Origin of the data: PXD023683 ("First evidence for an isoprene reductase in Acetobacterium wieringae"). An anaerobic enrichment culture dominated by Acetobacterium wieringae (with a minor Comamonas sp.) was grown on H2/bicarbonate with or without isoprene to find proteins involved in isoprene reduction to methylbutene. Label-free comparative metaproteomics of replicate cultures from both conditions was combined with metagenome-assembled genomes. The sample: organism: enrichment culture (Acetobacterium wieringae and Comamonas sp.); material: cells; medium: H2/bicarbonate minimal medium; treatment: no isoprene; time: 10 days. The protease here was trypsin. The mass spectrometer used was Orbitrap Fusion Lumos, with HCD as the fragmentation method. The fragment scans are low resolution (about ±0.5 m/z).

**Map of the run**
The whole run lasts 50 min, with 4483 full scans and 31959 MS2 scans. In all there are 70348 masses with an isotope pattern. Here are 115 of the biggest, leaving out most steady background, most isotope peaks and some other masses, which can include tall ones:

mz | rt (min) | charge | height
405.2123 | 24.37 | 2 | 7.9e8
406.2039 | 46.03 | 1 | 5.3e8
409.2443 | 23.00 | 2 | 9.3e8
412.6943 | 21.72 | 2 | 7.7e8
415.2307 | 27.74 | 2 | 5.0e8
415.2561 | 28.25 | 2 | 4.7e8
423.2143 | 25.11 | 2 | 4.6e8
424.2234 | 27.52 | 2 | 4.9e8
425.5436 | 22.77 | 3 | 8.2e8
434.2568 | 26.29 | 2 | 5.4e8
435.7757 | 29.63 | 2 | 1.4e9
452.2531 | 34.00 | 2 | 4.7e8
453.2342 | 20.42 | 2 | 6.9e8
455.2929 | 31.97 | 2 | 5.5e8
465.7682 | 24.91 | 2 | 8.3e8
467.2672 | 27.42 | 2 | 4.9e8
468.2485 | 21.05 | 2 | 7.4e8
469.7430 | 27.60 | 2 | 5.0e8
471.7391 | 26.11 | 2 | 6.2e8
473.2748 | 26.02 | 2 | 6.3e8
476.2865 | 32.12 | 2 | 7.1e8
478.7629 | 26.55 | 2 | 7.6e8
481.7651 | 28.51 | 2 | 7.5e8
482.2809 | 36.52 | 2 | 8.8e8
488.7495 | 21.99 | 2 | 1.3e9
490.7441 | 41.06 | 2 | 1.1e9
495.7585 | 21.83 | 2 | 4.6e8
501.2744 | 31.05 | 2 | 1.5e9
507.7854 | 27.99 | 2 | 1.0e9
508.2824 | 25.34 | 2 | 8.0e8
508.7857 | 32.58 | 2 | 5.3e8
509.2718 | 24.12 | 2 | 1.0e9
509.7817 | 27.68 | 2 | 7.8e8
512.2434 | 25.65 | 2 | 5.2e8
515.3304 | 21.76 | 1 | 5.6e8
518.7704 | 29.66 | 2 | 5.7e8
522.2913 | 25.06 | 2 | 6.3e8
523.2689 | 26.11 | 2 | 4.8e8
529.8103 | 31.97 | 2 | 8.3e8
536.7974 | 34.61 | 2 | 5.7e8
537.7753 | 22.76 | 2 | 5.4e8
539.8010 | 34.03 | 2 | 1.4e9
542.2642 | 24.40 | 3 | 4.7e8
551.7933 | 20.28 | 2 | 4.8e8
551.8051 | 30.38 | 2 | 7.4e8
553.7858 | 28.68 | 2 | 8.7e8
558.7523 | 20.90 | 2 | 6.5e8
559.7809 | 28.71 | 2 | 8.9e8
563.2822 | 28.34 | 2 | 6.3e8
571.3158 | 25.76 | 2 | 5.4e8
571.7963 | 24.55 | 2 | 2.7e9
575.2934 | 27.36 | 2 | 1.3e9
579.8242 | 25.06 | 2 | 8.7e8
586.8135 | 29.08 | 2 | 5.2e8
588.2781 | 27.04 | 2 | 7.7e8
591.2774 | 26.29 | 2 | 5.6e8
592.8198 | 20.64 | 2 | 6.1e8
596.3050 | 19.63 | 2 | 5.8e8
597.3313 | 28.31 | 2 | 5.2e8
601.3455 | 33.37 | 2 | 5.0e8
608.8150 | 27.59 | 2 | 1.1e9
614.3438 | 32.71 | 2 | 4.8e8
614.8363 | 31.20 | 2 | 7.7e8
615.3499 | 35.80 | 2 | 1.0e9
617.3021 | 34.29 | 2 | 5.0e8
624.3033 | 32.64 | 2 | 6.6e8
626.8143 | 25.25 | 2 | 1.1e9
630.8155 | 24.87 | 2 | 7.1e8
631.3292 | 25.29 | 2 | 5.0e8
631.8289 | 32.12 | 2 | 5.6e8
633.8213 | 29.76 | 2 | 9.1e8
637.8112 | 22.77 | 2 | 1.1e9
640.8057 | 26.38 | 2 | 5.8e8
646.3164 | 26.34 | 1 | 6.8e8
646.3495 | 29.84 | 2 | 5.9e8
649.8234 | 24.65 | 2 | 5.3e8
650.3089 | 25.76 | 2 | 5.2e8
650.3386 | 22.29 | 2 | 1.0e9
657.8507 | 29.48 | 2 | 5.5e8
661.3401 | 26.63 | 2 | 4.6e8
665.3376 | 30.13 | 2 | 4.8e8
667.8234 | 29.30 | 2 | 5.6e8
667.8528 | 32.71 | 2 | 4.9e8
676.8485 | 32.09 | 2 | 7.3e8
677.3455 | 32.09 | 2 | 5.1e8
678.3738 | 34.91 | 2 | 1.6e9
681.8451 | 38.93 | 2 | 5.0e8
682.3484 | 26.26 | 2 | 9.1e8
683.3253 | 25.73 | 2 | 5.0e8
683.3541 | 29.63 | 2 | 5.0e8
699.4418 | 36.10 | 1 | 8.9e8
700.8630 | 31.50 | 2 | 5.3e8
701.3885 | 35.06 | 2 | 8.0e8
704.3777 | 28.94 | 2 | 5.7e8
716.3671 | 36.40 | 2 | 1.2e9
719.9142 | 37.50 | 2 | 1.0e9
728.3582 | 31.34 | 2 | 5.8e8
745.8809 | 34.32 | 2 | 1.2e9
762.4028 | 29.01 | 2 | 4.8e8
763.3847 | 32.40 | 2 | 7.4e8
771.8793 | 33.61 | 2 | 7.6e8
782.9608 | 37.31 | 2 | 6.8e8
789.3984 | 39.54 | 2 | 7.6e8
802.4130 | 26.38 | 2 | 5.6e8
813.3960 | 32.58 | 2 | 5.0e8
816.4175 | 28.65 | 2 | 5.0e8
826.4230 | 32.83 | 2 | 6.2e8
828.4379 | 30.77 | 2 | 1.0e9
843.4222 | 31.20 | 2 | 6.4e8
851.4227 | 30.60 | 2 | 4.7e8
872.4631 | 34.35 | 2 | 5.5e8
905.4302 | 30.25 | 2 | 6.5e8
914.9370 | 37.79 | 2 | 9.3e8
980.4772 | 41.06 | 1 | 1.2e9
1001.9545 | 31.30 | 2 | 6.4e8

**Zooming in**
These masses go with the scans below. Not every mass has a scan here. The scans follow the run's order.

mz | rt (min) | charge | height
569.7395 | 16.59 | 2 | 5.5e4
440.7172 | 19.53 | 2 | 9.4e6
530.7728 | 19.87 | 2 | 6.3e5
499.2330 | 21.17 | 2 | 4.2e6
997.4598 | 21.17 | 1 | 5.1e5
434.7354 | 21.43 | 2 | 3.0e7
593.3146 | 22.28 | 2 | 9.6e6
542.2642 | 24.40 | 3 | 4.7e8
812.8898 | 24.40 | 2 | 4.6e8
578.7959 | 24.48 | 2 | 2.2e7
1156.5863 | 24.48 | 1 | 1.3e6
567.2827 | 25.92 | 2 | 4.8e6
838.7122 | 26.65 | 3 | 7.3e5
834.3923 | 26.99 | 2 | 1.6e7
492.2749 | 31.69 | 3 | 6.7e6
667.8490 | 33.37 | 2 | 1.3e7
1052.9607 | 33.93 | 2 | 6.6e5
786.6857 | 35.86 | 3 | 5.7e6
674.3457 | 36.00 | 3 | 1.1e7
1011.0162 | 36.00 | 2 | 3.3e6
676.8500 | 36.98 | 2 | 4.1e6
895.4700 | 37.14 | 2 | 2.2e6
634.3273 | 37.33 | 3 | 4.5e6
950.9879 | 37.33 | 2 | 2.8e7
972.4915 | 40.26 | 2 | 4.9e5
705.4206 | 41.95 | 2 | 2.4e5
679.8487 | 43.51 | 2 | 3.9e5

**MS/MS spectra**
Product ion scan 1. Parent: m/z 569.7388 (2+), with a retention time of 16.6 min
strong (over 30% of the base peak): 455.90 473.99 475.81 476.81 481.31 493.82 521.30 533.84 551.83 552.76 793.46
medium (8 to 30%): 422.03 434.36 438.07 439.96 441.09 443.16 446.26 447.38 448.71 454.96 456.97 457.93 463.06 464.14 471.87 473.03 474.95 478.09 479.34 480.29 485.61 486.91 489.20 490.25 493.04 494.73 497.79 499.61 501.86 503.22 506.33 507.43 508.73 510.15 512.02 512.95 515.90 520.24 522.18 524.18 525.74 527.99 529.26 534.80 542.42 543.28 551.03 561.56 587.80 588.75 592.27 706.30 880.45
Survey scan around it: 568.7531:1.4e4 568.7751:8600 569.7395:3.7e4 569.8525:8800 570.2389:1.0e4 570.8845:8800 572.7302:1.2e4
Candidates, best first:
1) SGNSSNASSGDR	0.90
Explained peaks:
434.36	y4
521.30	y5 +S
592.27	y6 +A
706.30	y7 +N
793.46	y8 +S
880.45	y9 +S
529.26	b6-H2O

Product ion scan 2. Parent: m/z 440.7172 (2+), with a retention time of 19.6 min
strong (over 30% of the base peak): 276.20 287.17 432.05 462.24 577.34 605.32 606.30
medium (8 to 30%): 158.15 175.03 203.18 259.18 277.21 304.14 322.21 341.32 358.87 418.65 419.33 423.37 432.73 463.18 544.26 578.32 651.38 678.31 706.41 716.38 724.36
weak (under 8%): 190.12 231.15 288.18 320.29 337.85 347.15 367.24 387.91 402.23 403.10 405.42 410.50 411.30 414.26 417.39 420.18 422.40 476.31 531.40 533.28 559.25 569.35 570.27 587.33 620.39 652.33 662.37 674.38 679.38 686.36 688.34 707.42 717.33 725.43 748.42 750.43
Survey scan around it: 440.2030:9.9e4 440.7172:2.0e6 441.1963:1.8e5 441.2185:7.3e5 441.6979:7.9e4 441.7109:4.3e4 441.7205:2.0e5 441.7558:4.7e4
Candidates, best first:
1) FRDGETR	0.99
Explained peaks:
175.03	y1 +R
405.42	y3 +ET
462.24	y4 +G
577.34	y5 +D
304.14	b2 +FR
419.33	b3 +D
476.31	b4 +G
605.32	b5 +E
706.41	b6 +T
158.15	y1-NH3
259.18	y2-NH3
559.25	y5-H2O
716.38	y6-NH3
287.17	b2-NH3
402.23	b3-NH3
587.33	b5-H2O
688.34	b6-H2O
276.20	y2 or a2
432.05	precursor-H2O^2
420.18	b3 M+1
463.18	y4 M+1
578.32	y5 M+1
606.30	b5 M+1
707.42	b6 M+1
717.33	y6-NH3 M+1

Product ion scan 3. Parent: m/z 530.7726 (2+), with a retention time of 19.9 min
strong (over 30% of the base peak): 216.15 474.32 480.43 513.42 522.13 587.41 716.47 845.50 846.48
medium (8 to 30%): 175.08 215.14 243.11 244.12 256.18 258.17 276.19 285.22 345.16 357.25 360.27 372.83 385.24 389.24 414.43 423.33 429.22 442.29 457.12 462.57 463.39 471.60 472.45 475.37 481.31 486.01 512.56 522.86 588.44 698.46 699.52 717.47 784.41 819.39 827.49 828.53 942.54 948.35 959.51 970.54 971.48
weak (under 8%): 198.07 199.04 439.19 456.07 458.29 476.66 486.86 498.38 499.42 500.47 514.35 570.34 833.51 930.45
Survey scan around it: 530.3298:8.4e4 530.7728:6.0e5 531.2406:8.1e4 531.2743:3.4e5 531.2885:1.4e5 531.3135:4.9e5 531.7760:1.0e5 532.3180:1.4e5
Candidates, best first:
1) TNEELNGKR	0.99
Explained peaks:
175.08	y1 +R
360.27	y3 +GK
474.32	y4 +N
587.41	y5 +L
716.47	y6 +E
845.50	y7 +E
423.33	y7^2
959.51	y8 +N
480.43	y8^2
216.15	b2 +TN
345.16	b3 +E
285.22	y2-H2O
698.46	y6-H2O
827.49	y7-H2O
942.54	y8-NH3
198.07	b2-H2O
199.04	b2-NH3
456.07	b4-H2O
522.13	precursor-H2O^2
475.37	y4 M+1
588.44	y5 M+1
717.47	y6 M+1
846.48	y7 M+1

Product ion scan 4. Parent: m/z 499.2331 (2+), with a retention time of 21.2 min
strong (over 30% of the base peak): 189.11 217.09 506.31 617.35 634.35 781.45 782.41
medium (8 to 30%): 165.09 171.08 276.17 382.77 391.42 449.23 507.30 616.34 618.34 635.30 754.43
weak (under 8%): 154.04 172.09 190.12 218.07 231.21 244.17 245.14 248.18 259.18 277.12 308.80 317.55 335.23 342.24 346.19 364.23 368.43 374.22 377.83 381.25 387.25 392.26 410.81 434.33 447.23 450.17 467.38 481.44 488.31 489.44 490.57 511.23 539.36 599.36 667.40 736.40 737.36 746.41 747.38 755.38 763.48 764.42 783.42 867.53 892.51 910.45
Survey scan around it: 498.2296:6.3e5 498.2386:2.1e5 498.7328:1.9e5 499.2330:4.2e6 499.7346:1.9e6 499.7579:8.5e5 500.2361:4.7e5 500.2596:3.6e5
Candidates, best first:
1) SEFQGGGSTK	0.99
Explained peaks:
248.18	y2 +TK
335.23	y3 +S
392.26	y4 +G
449.23	y5 +G
506.31	y6 +G
634.35	y7 +Q
781.45	y8 +F
391.42	y8^2
910.45	y9 +E
217.09	b2 +SE
364.23	b3 +F
231.21	y2-NH3
374.22	y4-H2O
488.31	y6-H2O
616.34	y7-H2O
617.35	y7-NH3
763.48	y8-H2O
892.51	y9-H2O
346.19	b3-H2O
189.11	a2
450.17	y5 M+1
507.30	y6 M+1
618.34	y7-NH3 M+1
635.30	y7 M+1
782.41	y8 M+1

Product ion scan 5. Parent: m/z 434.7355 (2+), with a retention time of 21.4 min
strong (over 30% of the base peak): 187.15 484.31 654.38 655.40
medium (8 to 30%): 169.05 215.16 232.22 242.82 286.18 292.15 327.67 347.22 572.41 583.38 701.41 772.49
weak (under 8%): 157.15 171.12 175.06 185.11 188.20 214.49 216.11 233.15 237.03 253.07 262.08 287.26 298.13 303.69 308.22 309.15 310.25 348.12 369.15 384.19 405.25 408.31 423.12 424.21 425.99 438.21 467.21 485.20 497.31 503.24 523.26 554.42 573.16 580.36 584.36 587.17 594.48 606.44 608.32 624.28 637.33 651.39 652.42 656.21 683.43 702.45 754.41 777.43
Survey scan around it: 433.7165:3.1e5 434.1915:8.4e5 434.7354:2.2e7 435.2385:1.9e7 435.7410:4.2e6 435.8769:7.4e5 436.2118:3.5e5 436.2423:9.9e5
Candidates, best first:
1) TIAVHDGR	0.99
Explained peaks:
175.06	y1 +R
232.22	y2 +G
347.22	y3 +D
484.31	y4 +H
242.82	y4^2
583.38	y5 +V
292.15	y5^2
654.38	y6 +A
327.67	y6^2
215.16	b2 +TI
286.18	b3 +A
467.21	y4-NH3
187.15	a2
485.20	y4 M+1
584.36	y5 M+1
655.40	y6 M+1

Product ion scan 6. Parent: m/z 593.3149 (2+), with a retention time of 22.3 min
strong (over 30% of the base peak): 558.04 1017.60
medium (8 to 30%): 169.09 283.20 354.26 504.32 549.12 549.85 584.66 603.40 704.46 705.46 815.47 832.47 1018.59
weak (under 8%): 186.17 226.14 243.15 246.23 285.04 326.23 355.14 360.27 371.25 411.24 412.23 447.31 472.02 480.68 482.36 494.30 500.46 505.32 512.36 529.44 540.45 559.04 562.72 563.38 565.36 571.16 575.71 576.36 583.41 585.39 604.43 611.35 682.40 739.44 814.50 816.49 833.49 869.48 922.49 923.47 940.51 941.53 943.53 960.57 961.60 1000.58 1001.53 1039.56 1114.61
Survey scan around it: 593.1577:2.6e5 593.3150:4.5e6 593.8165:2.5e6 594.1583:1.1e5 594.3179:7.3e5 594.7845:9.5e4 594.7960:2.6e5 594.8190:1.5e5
Candidates, best first:
1) APGQQTVGSNVK	0.99
Explained peaks:
246.23	y2 +VK
360.27	y3 +N
447.31	y4 +S
504.32	y5 +G
603.40	y6 +V
704.46	y7 +T
832.47	y8 +Q
960.57	y9 +Q
1017.60	y10 +G
1114.61	y11 +P
558.04	y11^2
169.09	b2 +AP
226.14	b3 +G
354.26	b4 +Q
482.36	b5 +Q
583.41	b6 +T
682.40	b7 +V
739.44	b8 +G
940.51	b10 +SN
1039.56	b11 +V
585.39	y6-H2O
814.50	y8-H2O
815.47	y8-NH3
943.53	y9-NH3
1000.58	y10-NH3
549.12	y11-H2O^2
565.36	b6-H2O
922.49	b10-H2O
923.47	b10-NH3
326.23	a4
584.66	precursor-H2O^2
505.32	y5 M+1
604.43	y6 M+1
705.46	y7 M+1
816.49	y8-NH3 M+1
833.49	y8 M+1
941.53	b10 M+1
961.60	y9 M+1
1001.53	y10-NH3 M+1
1018.59	y10 M+1

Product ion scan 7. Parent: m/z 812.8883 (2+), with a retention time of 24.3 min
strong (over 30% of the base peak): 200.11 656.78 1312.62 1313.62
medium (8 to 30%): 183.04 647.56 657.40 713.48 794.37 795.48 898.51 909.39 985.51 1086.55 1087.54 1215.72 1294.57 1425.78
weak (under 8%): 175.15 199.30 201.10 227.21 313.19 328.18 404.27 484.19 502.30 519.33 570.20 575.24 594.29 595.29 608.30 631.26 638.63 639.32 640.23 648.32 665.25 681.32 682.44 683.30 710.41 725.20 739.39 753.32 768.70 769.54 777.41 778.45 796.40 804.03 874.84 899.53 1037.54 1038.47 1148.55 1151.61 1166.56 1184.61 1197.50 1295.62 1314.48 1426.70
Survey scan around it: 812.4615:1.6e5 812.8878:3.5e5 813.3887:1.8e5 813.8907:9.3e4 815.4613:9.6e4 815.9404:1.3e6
Candidates, best first:
1) AQIPETSSEYDKEK	0.99
Explained peaks:
404.27	y3 +KEK
519.33	y4 +D
682.44	y5 +Y
898.51	y7 +SE
985.51	y8 +S
1086.55	y9 +T
1215.72	y10 +E
608.30	y10^2
1312.62	y11 +P
656.78	y11^2
1425.78	y12 +I
713.48	y12^2
777.41	y13^2 +Q
200.11	b2 +AQ
313.19	b3 +I
502.30	y4-NH3
794.37	y6-NH3
1197.50	y10-H2O
1294.57	y11-H2O
183.04	b2-NH3
710.41	b7-NH3
804.03	precursor-H2O^2
899.53	y7 M+1
1087.54	y9 M+1
1313.62	y11 M+1
1426.70	y12 M+1

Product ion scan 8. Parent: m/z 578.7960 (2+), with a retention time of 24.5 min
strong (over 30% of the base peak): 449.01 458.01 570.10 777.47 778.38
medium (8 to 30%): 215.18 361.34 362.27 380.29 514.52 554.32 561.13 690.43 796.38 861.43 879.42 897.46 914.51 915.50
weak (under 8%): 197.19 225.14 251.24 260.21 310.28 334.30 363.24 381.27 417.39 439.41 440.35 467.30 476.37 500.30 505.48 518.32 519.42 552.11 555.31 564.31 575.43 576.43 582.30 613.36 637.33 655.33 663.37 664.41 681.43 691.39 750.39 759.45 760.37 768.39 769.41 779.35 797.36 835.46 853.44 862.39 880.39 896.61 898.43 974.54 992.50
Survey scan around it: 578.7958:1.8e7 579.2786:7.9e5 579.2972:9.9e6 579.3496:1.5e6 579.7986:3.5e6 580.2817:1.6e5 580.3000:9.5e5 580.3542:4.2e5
Candidates, best first:
1) EIHSDVDTIK	0.99
Explained peaks:
260.21	y2 +IK
361.34	y3 +T
476.37	y4 +D
575.43	y5 +V
690.43	y6 +D
777.47	y7 +S
914.51	y8 +H
458.01	y8^2
514.52	y9^2 +I
380.29	b3 +EIH
467.30	b4 +S
582.30	b5 +D
681.43	b6 +V
796.38	b7 +D
897.46	b8 +T
759.45	y7-H2O
225.14	b2-H2O
362.27	b3-H2O
564.31	b5-H2O
663.37	b6-H2O
879.42	b8-H2O
992.50	b9-H2O
215.18	a2
554.32	a5
768.39	a7
449.01	y8-H2O^2 or b8^2
570.10	precursor-H2O^2
381.27	b3 M+1
576.43	y5 M+1
664.41	b6-H2O M+1
691.39	y6 M+1
778.38	y7 M+1
797.36	b7 M+1
880.39	b8-H2O M+1
898.43	b8 M+1
915.50	y8 M+1

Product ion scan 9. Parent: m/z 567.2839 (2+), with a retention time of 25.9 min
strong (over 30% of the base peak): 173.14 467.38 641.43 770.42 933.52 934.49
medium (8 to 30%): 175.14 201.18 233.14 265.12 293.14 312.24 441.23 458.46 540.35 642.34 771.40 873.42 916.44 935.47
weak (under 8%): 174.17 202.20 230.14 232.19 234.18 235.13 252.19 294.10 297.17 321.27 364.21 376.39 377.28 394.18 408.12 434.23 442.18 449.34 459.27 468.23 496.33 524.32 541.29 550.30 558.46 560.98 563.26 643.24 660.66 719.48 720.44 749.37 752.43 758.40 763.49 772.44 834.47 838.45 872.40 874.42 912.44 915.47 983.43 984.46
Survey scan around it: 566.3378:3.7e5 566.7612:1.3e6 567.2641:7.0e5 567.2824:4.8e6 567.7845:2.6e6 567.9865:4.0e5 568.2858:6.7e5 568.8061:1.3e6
Candidates, best first:
1) SIYETVEHR	0.98
Explained peaks:
175.14	y1 +R
312.24	y2 +H
441.23	y3 +E
540.35	y4 +V
641.43	y5 +T
321.27	y5^2
770.42	y6 +E
933.52	y7 +Y
467.38	y7^2
201.18	b2 +SI
364.21	b3 +Y
752.43	y6-H2O
915.47	y7-H2O
916.44	y7-NH3
458.46	y7-H2O^2
173.14	a2
541.29	y4 M+1
642.34	y5 M+1
771.40	y6 M+1
934.49	y7 M+1

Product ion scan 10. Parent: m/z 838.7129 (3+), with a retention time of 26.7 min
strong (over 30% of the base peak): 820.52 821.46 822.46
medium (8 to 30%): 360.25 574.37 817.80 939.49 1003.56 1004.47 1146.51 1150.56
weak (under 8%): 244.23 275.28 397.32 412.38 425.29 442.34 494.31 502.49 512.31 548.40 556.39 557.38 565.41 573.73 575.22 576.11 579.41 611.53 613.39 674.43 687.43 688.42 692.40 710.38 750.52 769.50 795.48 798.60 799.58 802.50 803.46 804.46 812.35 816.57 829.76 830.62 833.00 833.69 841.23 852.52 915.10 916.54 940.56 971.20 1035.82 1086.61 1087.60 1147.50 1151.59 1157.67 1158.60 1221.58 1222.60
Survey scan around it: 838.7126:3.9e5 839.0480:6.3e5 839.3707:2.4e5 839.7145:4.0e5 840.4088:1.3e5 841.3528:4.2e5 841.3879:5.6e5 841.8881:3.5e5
Candidates, best first:
1) SNDKEIEQSDFAFSM[Oxidation]NNEHKK	0.99
Explained peaks:
275.28	y2 +KK
412.38	y3 +H
769.50	y6 +NNE
916.54	y7 +M[Oxidation]
1003.56	y8 +S
1150.56	y9 +F
1221.58	y10 +A
611.53	y10^2
971.20	y16^2
574.37	b5
687.43	b6 +I
816.57	b7 +E
1146.51	b10 +QSD
556.39	b5-H2O
575.22	b5 M+1
688.42	b6 M+1
1004.47	y8 M+1
1147.50	b10 M+1
1151.59	y9 M+1
1222.60	y10 M+1

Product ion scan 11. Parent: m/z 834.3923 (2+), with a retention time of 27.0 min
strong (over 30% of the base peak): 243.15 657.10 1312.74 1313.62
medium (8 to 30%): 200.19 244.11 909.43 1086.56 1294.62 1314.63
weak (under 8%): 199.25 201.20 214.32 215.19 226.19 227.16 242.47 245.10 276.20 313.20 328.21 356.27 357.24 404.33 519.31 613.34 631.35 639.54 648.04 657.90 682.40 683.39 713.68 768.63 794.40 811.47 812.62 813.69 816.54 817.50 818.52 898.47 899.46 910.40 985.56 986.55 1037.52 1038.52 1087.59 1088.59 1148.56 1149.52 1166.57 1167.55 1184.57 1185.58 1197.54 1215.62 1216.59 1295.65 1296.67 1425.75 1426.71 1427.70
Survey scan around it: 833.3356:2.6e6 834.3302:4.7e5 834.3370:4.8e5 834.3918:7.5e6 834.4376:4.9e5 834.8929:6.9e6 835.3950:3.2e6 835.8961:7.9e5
Against scan 7, this peptide measures about 43.01 Da heavier. The peaks in common include scan 7's y5, y7, y8, y9, y10, y11, y11^2 and y12. Shifted by that mass: that scan's b2 to 243.15, b3 to 356.27.
Candidates, best first:
1) [Carbamyl]-AQIPETSSEYDKEK	0.80
Explained peaks:
276.20	y2 +EK
404.33	y3 +K
519.31	y4 +D
682.40	y5 +Y
811.47	y6 +E
898.47	y7 +S
985.56	y8 +S
1086.56	y9 +T
1215.62	y10 +E
1312.74	y11 +P
657.10	y11^2
1425.75	y12 +I
243.15	b2 +[Carbamyl]-AQ
356.27	b3 +I
683.39	b6 +PET
986.55	b9 +SSE
794.40	y6-NH3
1197.54	y10-H2O
1294.62	y11-H2O
226.19	b2-NH3
215.19	a2
328.21	a3
357.24	b3 M+1
899.46	y7 M+1
1087.59	y9 M+1
1216.59	y10 M+1
1313.62	y11 M+1
1426.71	y12 M+1

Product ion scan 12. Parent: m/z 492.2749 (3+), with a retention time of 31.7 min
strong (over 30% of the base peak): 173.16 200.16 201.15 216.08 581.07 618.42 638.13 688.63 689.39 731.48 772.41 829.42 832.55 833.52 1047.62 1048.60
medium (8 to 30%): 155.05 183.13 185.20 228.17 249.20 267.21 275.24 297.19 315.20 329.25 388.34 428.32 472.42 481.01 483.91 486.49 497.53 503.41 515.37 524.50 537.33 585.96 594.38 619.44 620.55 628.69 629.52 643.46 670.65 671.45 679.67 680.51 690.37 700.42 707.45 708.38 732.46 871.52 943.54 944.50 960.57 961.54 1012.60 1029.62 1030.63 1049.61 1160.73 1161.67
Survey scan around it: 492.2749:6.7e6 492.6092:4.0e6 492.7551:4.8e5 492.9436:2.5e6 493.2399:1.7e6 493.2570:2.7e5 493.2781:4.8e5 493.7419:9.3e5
Candidates, best first:
1) VTNLSQTIDDLKK	0.99
Explained peaks:
275.24	y2 +KK
388.34	y3 +L
503.41	y4 +D
618.42	y5 +D
731.48	y6 +I
832.55	y7 +T
960.57	y8 +Q
481.01	y8^2
1047.62	y9 +S
524.50	y9^2
1160.73	y10 +L
581.07	y10^2
638.13	y11^2 +N
688.63	y12^2 +T
315.20	b3 +VTN
428.32	b4 +L
515.37	b5 +S
643.46	b6 +Q
943.54	y8-NH3
1029.62	y9-H2O
183.13	b2-H2O
297.19	b3-H2O
173.16	a2
619.44	y5 M+1
732.46	y6 M+1
833.52	y7 M+1
944.50	y8-NH3 M+1
961.54	y8 M+1
1048.60	y9 M+1
1161.67	y10 M+1

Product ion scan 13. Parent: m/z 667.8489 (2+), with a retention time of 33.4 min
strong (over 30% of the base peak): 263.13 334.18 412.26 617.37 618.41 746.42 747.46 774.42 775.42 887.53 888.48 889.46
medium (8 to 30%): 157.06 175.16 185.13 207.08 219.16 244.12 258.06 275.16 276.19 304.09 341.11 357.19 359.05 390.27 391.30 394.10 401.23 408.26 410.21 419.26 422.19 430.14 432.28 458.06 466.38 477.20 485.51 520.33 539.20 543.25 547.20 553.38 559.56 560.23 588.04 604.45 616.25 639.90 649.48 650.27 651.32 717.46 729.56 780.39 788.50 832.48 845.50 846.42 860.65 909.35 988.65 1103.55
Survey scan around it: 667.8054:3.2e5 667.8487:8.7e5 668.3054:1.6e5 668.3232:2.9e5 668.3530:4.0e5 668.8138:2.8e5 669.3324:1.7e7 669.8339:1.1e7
Candidates, best first: none found

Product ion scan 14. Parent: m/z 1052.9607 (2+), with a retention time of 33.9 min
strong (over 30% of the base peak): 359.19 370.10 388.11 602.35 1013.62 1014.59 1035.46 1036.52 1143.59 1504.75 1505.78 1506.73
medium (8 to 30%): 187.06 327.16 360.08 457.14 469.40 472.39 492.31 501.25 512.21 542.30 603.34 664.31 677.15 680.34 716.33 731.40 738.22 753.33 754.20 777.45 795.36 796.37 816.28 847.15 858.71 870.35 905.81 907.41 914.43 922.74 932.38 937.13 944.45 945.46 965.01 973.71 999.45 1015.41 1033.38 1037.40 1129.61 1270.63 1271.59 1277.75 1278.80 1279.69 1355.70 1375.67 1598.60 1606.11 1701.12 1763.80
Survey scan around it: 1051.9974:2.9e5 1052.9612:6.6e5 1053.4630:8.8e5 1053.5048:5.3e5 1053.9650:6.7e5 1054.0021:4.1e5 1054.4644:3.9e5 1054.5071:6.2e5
Candidates, best first:
1) TIQTDEM[Oxidation]QEAFDSFEAAR	0.90
Explained peaks:
680.34	y6
795.36	y7 +D
1013.62	y9 +AF
1270.63	y11 +QE
777.45	y7-H2O
542.30	b5-NH3
945.46	b8-H2O
187.06	a2
1014.59	y9 M+1

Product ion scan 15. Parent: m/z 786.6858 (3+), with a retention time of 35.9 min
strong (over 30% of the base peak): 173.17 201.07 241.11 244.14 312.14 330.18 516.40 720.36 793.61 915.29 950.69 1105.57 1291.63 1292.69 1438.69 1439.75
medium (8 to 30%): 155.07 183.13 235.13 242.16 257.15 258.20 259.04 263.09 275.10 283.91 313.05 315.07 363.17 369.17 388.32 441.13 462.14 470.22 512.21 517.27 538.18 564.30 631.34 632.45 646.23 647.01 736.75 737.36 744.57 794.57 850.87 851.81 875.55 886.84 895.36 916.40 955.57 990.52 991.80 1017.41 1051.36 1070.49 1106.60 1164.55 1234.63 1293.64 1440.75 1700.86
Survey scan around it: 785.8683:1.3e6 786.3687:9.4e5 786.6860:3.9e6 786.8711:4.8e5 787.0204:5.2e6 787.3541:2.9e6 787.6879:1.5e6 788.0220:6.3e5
Candidates, best first:
1) EAEEAGADFFGEDDMIDKIQK	0.99
Explained peaks:
275.10	y2 +QK
388.32	y3 +I
516.40	y4 +K
631.34	y5 +D
744.57	y6 +I
875.55	y7 +M
990.52	y8 +D
1105.57	y9 +D
1234.63	y10 +E
1291.63	y11 +G
646.23	y11^2
1438.69	y12 +F
793.61	y13^2 +F
1700.86	y14 +D
850.87	y14^2
886.84	y15^2 +A
915.29	y16^2 +G
950.69	y17^2 +A
201.07	b2 +EA
330.18	b3 +E
257.15	y2-H2O
258.20	y2-NH3
1070.49	y19-H2O^2
183.13	b2-H2O
312.14	b3-H2O
441.13	b4-H2O
512.21	b5-H2O
173.17	a2
517.27	y4 M+1
1292.69	y11 M+1
1439.75	y12 M+1

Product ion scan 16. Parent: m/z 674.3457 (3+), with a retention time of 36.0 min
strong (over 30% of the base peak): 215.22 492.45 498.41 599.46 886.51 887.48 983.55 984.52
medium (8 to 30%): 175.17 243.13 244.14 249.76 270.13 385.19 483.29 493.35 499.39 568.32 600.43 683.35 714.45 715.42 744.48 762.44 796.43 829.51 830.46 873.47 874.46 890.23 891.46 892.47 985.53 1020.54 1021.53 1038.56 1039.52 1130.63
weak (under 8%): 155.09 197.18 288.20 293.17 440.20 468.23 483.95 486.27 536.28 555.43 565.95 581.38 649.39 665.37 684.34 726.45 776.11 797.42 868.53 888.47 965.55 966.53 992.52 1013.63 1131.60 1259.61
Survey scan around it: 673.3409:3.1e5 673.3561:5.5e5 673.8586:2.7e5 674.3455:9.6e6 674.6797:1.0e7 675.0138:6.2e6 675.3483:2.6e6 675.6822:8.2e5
Candidates, best first:
1) ELLDKYEFPGDDTPIIR	0.99
Explained peaks:
175.17	y1 +R
288.20	y2 +I
498.41	y4 +PI
249.76	y4^2
599.46	y5 +T
714.45	y6 +D
829.51	y7 +D
886.51	y8 +G
983.55	y9 +P
492.45	y9^2
1130.63	y10 +F
565.95	y10^2
1259.61	y11 +E
776.11	y13^2 +KY
890.23	y15^2 +LD
243.13	b2 +EL
762.44	b6
891.46	b7 +E
1038.56	b8 +F
568.32	b9^2 +P
868.53	y8-H2O
965.55	y9-H2O
483.29	y9-H2O^2
744.48	b6-H2O
873.47	b7-H2O
1020.54	b8-H2O
215.22	a2
499.39	y4 M+1
600.43	y5 M+1
715.42	y6 M+1
830.46	y7 M+1
887.48	y8 M+1
892.47	b7 M+1
984.52	y9 M+1
1021.53	b8-H2O M+1
1039.52	b8 M+1
1131.60	y10 M+1

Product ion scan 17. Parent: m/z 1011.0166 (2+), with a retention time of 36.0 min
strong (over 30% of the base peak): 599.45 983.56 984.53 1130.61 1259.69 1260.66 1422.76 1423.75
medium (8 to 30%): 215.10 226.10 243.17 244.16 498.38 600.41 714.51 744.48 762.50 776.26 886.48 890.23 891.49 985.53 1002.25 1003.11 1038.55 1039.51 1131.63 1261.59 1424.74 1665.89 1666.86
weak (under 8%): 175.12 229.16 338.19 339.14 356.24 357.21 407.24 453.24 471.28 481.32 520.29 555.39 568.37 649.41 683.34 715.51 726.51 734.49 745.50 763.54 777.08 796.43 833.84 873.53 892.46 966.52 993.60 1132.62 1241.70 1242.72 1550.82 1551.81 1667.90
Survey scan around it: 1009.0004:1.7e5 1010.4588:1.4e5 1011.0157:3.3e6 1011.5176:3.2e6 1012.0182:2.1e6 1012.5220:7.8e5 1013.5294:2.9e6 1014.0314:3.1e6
Same neutral mass as scan 16, in a different charge state and at about the same time. Recurring here: scan 16's y5, y6, y8, y9, y10, y11, y13^2 and y15^2.
Candidates, best first:
1) ELLDKYEFPGDDTPIIR	0.99
Explained peaks:
175.12	y1 +R
498.38	y4 +PII
599.45	y5 +T
714.51	y6 +D
886.48	y8 +GD
983.56	y9 +P
1130.61	y10 +F
1259.69	y11 +E
1422.76	y12 +Y
1550.82	y13 +K
776.26	y13^2
1665.89	y14 +D
890.23	y15^2 +L
243.17	b2 +EL
356.24	b3 +L
471.28	b4 +D
762.50	b6 +KY
891.49	b7 +E
1038.55	b8 +F
568.37	b9^2 +P
481.32	y4-NH3
966.52	y9-NH3
1241.70	y11-H2O
338.19	b3-H2O
453.24	b4-H2O
744.48	b6-H2O
873.53	b7-H2O
215.10	a2
734.49	a6
1002.25	precursor-H2O^2
600.41	y5 M+1
715.51	y6 M+1
763.54	b6 M+1
892.46	b7 M+1
984.53	y9 M+1
1039.51	b8 M+1
1131.63	y10 M+1
1260.66	y11 M+1
1423.75	y12 M+1
1551.81	y13 M+1
1666.86	y14 M+1

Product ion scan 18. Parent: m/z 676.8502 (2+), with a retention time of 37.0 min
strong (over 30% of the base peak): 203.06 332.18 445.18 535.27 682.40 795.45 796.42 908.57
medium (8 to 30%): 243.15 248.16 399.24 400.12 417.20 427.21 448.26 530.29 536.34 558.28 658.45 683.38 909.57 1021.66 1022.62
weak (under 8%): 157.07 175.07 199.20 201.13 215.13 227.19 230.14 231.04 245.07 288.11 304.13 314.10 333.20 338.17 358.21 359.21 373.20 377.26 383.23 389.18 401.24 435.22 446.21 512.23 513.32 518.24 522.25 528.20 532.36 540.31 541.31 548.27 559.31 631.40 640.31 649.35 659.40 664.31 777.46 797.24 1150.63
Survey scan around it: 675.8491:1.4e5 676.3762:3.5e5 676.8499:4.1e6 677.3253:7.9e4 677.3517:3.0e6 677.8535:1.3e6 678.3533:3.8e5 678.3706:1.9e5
Candidates, best first:
1) SDELILFSAETK	0.99
Explained peaks:
248.16	y2 +TK
377.26	y3 +E
448.26	y4 +A
535.27	y5 +S
682.40	y6 +F
795.45	y7 +L
908.57	y8 +I
1021.66	y9 +L
1150.63	y10 +E
203.06	b2 +SD
332.18	b3 +E
445.18	b4 +L
558.28	b5 +I
230.14	y2-H2O
518.24	y5-NH3
664.31	y6-H2O
777.46	y7-H2O
314.10	b3-H2O
427.21	b4-H2O
540.31	b5-H2O
175.07	a2
304.13	a3
417.20	a4
530.29	a5
446.21	b4 M+1
536.34	y5 M+1
683.38	y6 M+1
796.42	y7 M+1
909.57	y8 M+1
1022.62	y9 M+1

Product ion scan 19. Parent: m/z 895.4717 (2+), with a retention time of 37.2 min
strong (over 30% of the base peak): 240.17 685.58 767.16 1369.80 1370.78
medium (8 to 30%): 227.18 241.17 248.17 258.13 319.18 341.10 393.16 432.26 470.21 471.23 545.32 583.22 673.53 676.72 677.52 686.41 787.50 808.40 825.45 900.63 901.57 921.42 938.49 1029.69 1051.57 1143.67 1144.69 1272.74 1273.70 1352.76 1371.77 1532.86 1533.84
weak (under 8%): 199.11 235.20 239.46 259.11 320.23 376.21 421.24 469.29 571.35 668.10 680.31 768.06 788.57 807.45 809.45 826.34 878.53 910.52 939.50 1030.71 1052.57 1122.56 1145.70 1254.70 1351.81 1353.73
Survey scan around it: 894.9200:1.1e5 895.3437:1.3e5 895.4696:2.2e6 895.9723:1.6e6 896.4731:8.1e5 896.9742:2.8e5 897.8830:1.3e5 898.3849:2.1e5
Candidates, best first:
1) ASVYPENELNQLIATK	0.99
Explained peaks:
248.17	y2 +TK
319.18	y3 +A
432.26	y4 +I
545.32	y5 +L
673.53	y6 +Q
787.50	y7 +N
900.63	y8 +L
1029.69	y9 +E
1143.67	y10 +N
1272.74	y11 +E
1369.80	y12 +P
685.58	y12^2
1532.86	y13 +Y
767.16	y13^2
258.13	b3 +ASV
421.24	b4 +Y
1254.70	y11-H2O
1351.81	y12-H2O
1352.76	y12-NH3
807.45	y14-H2O^2
240.17	b3-H2O
393.16	a4
788.57	y7 M+1
901.57	y8 M+1
1030.71	y9 M+1
1144.69	y10 M+1
1273.70	y11 M+1
1353.73	y12-NH3 M+1
1370.78	y12 M+1
1533.84	y13 M+1

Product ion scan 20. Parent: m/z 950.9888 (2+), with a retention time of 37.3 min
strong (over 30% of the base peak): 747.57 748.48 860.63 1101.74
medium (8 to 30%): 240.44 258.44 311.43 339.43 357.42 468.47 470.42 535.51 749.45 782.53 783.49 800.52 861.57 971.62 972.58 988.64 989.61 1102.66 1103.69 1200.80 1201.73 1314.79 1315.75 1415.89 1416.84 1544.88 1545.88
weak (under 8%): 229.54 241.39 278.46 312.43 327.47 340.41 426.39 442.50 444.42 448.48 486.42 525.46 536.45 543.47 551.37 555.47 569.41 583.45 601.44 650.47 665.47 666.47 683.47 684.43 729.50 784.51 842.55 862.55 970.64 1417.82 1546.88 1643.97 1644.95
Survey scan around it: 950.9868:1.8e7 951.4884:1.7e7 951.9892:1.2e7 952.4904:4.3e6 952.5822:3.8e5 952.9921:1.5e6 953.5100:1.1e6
Candidates, best first:
1) EQVETNVLQLPDSGLMK	0.99
Explained peaks:
278.46	y2 +MK
448.48	y4 +GL
535.51	y5 +S
650.47	y6 +D
747.57	y7 +P
860.63	y8 +L
988.64	y9 +Q
1101.74	y10 +L
551.37	y10^2
1200.80	y11 +V
1314.79	y12 +N
1415.89	y13 +T
1544.88	y14 +E
1643.97	y15 +V
357.42	b3 +EQV
486.42	b4 +E
800.52	b7 +TNV
729.50	y7-H2O
842.55	y8-H2O
970.64	y9-H2O
971.62	y9-NH3
339.43	b3-H2O
468.47	b4-H2O
569.41	b5-H2O
683.47	b6-H2O
782.53	b7-H2O
536.45	y5 M+1
748.48	y7 M+1
861.57	y8 M+1
972.58	y9-NH3 M+1
989.61	y9 M+1
1102.66	y10 M+1
1201.73	y11 M+1
1315.75	y12 M+1
1416.84	y13 M+1
1545.88	y14 M+1
1644.95	y15 M+1

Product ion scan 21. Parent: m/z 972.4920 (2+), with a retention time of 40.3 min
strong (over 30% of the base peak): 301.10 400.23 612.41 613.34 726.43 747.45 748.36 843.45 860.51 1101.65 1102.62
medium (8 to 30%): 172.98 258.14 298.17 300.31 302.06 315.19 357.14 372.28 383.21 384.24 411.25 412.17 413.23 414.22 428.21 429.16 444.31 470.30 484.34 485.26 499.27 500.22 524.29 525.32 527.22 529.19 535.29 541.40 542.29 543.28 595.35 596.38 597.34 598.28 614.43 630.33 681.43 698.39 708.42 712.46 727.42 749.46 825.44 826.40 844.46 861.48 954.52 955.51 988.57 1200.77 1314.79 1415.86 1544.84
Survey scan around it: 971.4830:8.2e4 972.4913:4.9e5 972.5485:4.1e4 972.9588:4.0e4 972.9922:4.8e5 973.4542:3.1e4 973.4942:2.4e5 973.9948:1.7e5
Against scan 20, the neutral mass is about 43.01 Da heavier. The peaks in common include that scan's y7, y8, y9, y10, y11, y12, y13 and y14. Moved by the same mass: scan 20's b3 to 400.23, b4 to 529.19, b7 to 843.45.
Candidates, best first:
1) [Carbamyl]-EQVETNVLQLPDSGLMK	0.90
Explained peaks:
535.29	y5
747.45	y7 +PD
860.51	y8 +L
988.57	y9 +Q
1101.65	y10 +L
1200.77	y11 +V
1314.79	y12 +N
1415.86	y13 +T
708.42	y13^2
1544.84	y14 +E
172.98	b1 +[Carbamyl]-E
301.10	b2 +Q
400.23	b3 +V
529.19	b4 +E
630.33	b5 +T
843.45	b7 +NV
383.21	b3-NH3
612.41	b5-H2O
613.34	b5-NH3
726.43	b6-H2O
825.44	b7-H2O
372.28	a3
614.43	b5-NH3 M+1
748.36	y7 M+1
844.46	b7 M+1
861.48	y8 M+1
1102.62	y10 M+1

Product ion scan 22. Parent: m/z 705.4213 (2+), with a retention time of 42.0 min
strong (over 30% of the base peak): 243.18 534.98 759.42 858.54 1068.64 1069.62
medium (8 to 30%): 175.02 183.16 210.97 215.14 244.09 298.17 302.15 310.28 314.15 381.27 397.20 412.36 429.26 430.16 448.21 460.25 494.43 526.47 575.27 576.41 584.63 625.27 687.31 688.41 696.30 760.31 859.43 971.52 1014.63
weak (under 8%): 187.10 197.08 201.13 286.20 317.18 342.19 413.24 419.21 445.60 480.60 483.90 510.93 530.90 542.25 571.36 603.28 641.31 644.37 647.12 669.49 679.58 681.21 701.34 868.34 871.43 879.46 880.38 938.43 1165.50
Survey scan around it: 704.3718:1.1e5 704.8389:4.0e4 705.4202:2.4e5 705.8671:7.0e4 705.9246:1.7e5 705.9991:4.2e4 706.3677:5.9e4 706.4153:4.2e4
Candidates, best first:
1) ELVPLVALDATIR	0.99
Explained peaks:
175.02	y1 +R
460.25	y4 +ATI
575.27	y5 +D
688.41	y6 +L
759.42	y7 +A
858.54	y8 +V
971.52	y9 +L
1068.64	y10 +P
534.98	y10^2
584.63	y11^2 +V
243.18	b2 +EL
342.19	b3 +V
215.14	a2
314.15	a3
696.30	precursor-H2O^2
760.31	y7 M+1
859.43	y8 M+1
1069.62	y10 M+1

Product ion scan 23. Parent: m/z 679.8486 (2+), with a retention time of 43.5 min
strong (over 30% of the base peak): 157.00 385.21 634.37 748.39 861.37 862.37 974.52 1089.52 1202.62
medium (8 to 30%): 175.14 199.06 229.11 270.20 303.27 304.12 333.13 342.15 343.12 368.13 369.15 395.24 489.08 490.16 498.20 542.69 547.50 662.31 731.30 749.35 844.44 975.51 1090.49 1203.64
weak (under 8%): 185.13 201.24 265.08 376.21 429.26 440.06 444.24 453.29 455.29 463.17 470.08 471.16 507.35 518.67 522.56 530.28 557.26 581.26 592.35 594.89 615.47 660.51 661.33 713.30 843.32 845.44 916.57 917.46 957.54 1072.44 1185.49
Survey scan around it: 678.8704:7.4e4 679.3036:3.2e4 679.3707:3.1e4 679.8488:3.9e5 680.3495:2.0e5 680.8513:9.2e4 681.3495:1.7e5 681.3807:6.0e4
Candidates, best first:
1) [Carbamyl]-ILDIINSNEER	0.85
Explained peaks:
175.14	y1 +R
304.12	y2 +E
634.37	y5 +SNE
748.39	y6 +N
861.37	y7 +I
974.52	y8 +I
1089.52	y9 +D
1202.62	y10 +L
157.00	b1 +[Carbamyl]-I
270.20	b2 +L
385.21	b3 +D
498.20	b4 +I
530.28	y4-NH3
731.30	y6-NH3
843.32	y7-H2O
844.44	y7-NH3
957.54	y8-NH3
1072.44	y9-NH3
749.35	y6 M+1
845.44	y7-NH3 M+1
862.37	y7 M+1
975.51	y8 M+1
1090.49	y9 M+1
1203.64	y10 M+1

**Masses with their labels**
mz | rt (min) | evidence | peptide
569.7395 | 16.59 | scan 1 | SGNSSNASSGDR
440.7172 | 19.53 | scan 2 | FRDGETR
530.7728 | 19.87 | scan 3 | TNEELNGKR
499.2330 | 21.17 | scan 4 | SEFQGGGSTK
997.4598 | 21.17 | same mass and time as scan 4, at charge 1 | SEFQGGGSTK
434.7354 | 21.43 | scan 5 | TIAVHDGR
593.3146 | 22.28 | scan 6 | APGQQTVGSNVK
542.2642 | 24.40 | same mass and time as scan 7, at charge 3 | AQIPETSSEYDKEK
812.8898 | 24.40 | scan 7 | AQIPETSSEYDKEK
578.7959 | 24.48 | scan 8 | EIHSDVDTIK
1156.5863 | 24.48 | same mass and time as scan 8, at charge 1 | EIHSDVDTIK
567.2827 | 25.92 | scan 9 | SIYETVEHR
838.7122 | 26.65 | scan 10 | SNDKEIEQSDFAFSM[Oxidation]NNEHKK
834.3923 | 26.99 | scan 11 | [Carbamyl]-AQIPETSSEYDKEK (uncertain)
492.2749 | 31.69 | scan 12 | VTNLSQTIDDLKK
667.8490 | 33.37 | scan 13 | not assigned
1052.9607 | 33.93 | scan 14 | TIQTDEM[Oxidation]QEAFDSFEAAR
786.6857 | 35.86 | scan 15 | EAEEAGADFFGEDDMIDKIQK
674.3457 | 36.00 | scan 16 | ELLDKYEFPGDDTPIIR
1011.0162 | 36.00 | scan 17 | ELLDKYEFPGDDTPIIR
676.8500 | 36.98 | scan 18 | SDELILFSAETK
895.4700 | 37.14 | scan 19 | ASVYPENELNQLIATK
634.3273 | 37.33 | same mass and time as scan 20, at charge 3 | EQVETNVLQLPDSGLMK
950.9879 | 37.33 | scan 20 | EQVETNVLQLPDSGLMK
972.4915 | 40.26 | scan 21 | [Carbamyl]-EQVETNVLQLPDSGLMK
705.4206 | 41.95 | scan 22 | ELVPLVALDATIR
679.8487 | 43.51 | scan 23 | [Carbamyl]-ILDIINSNEER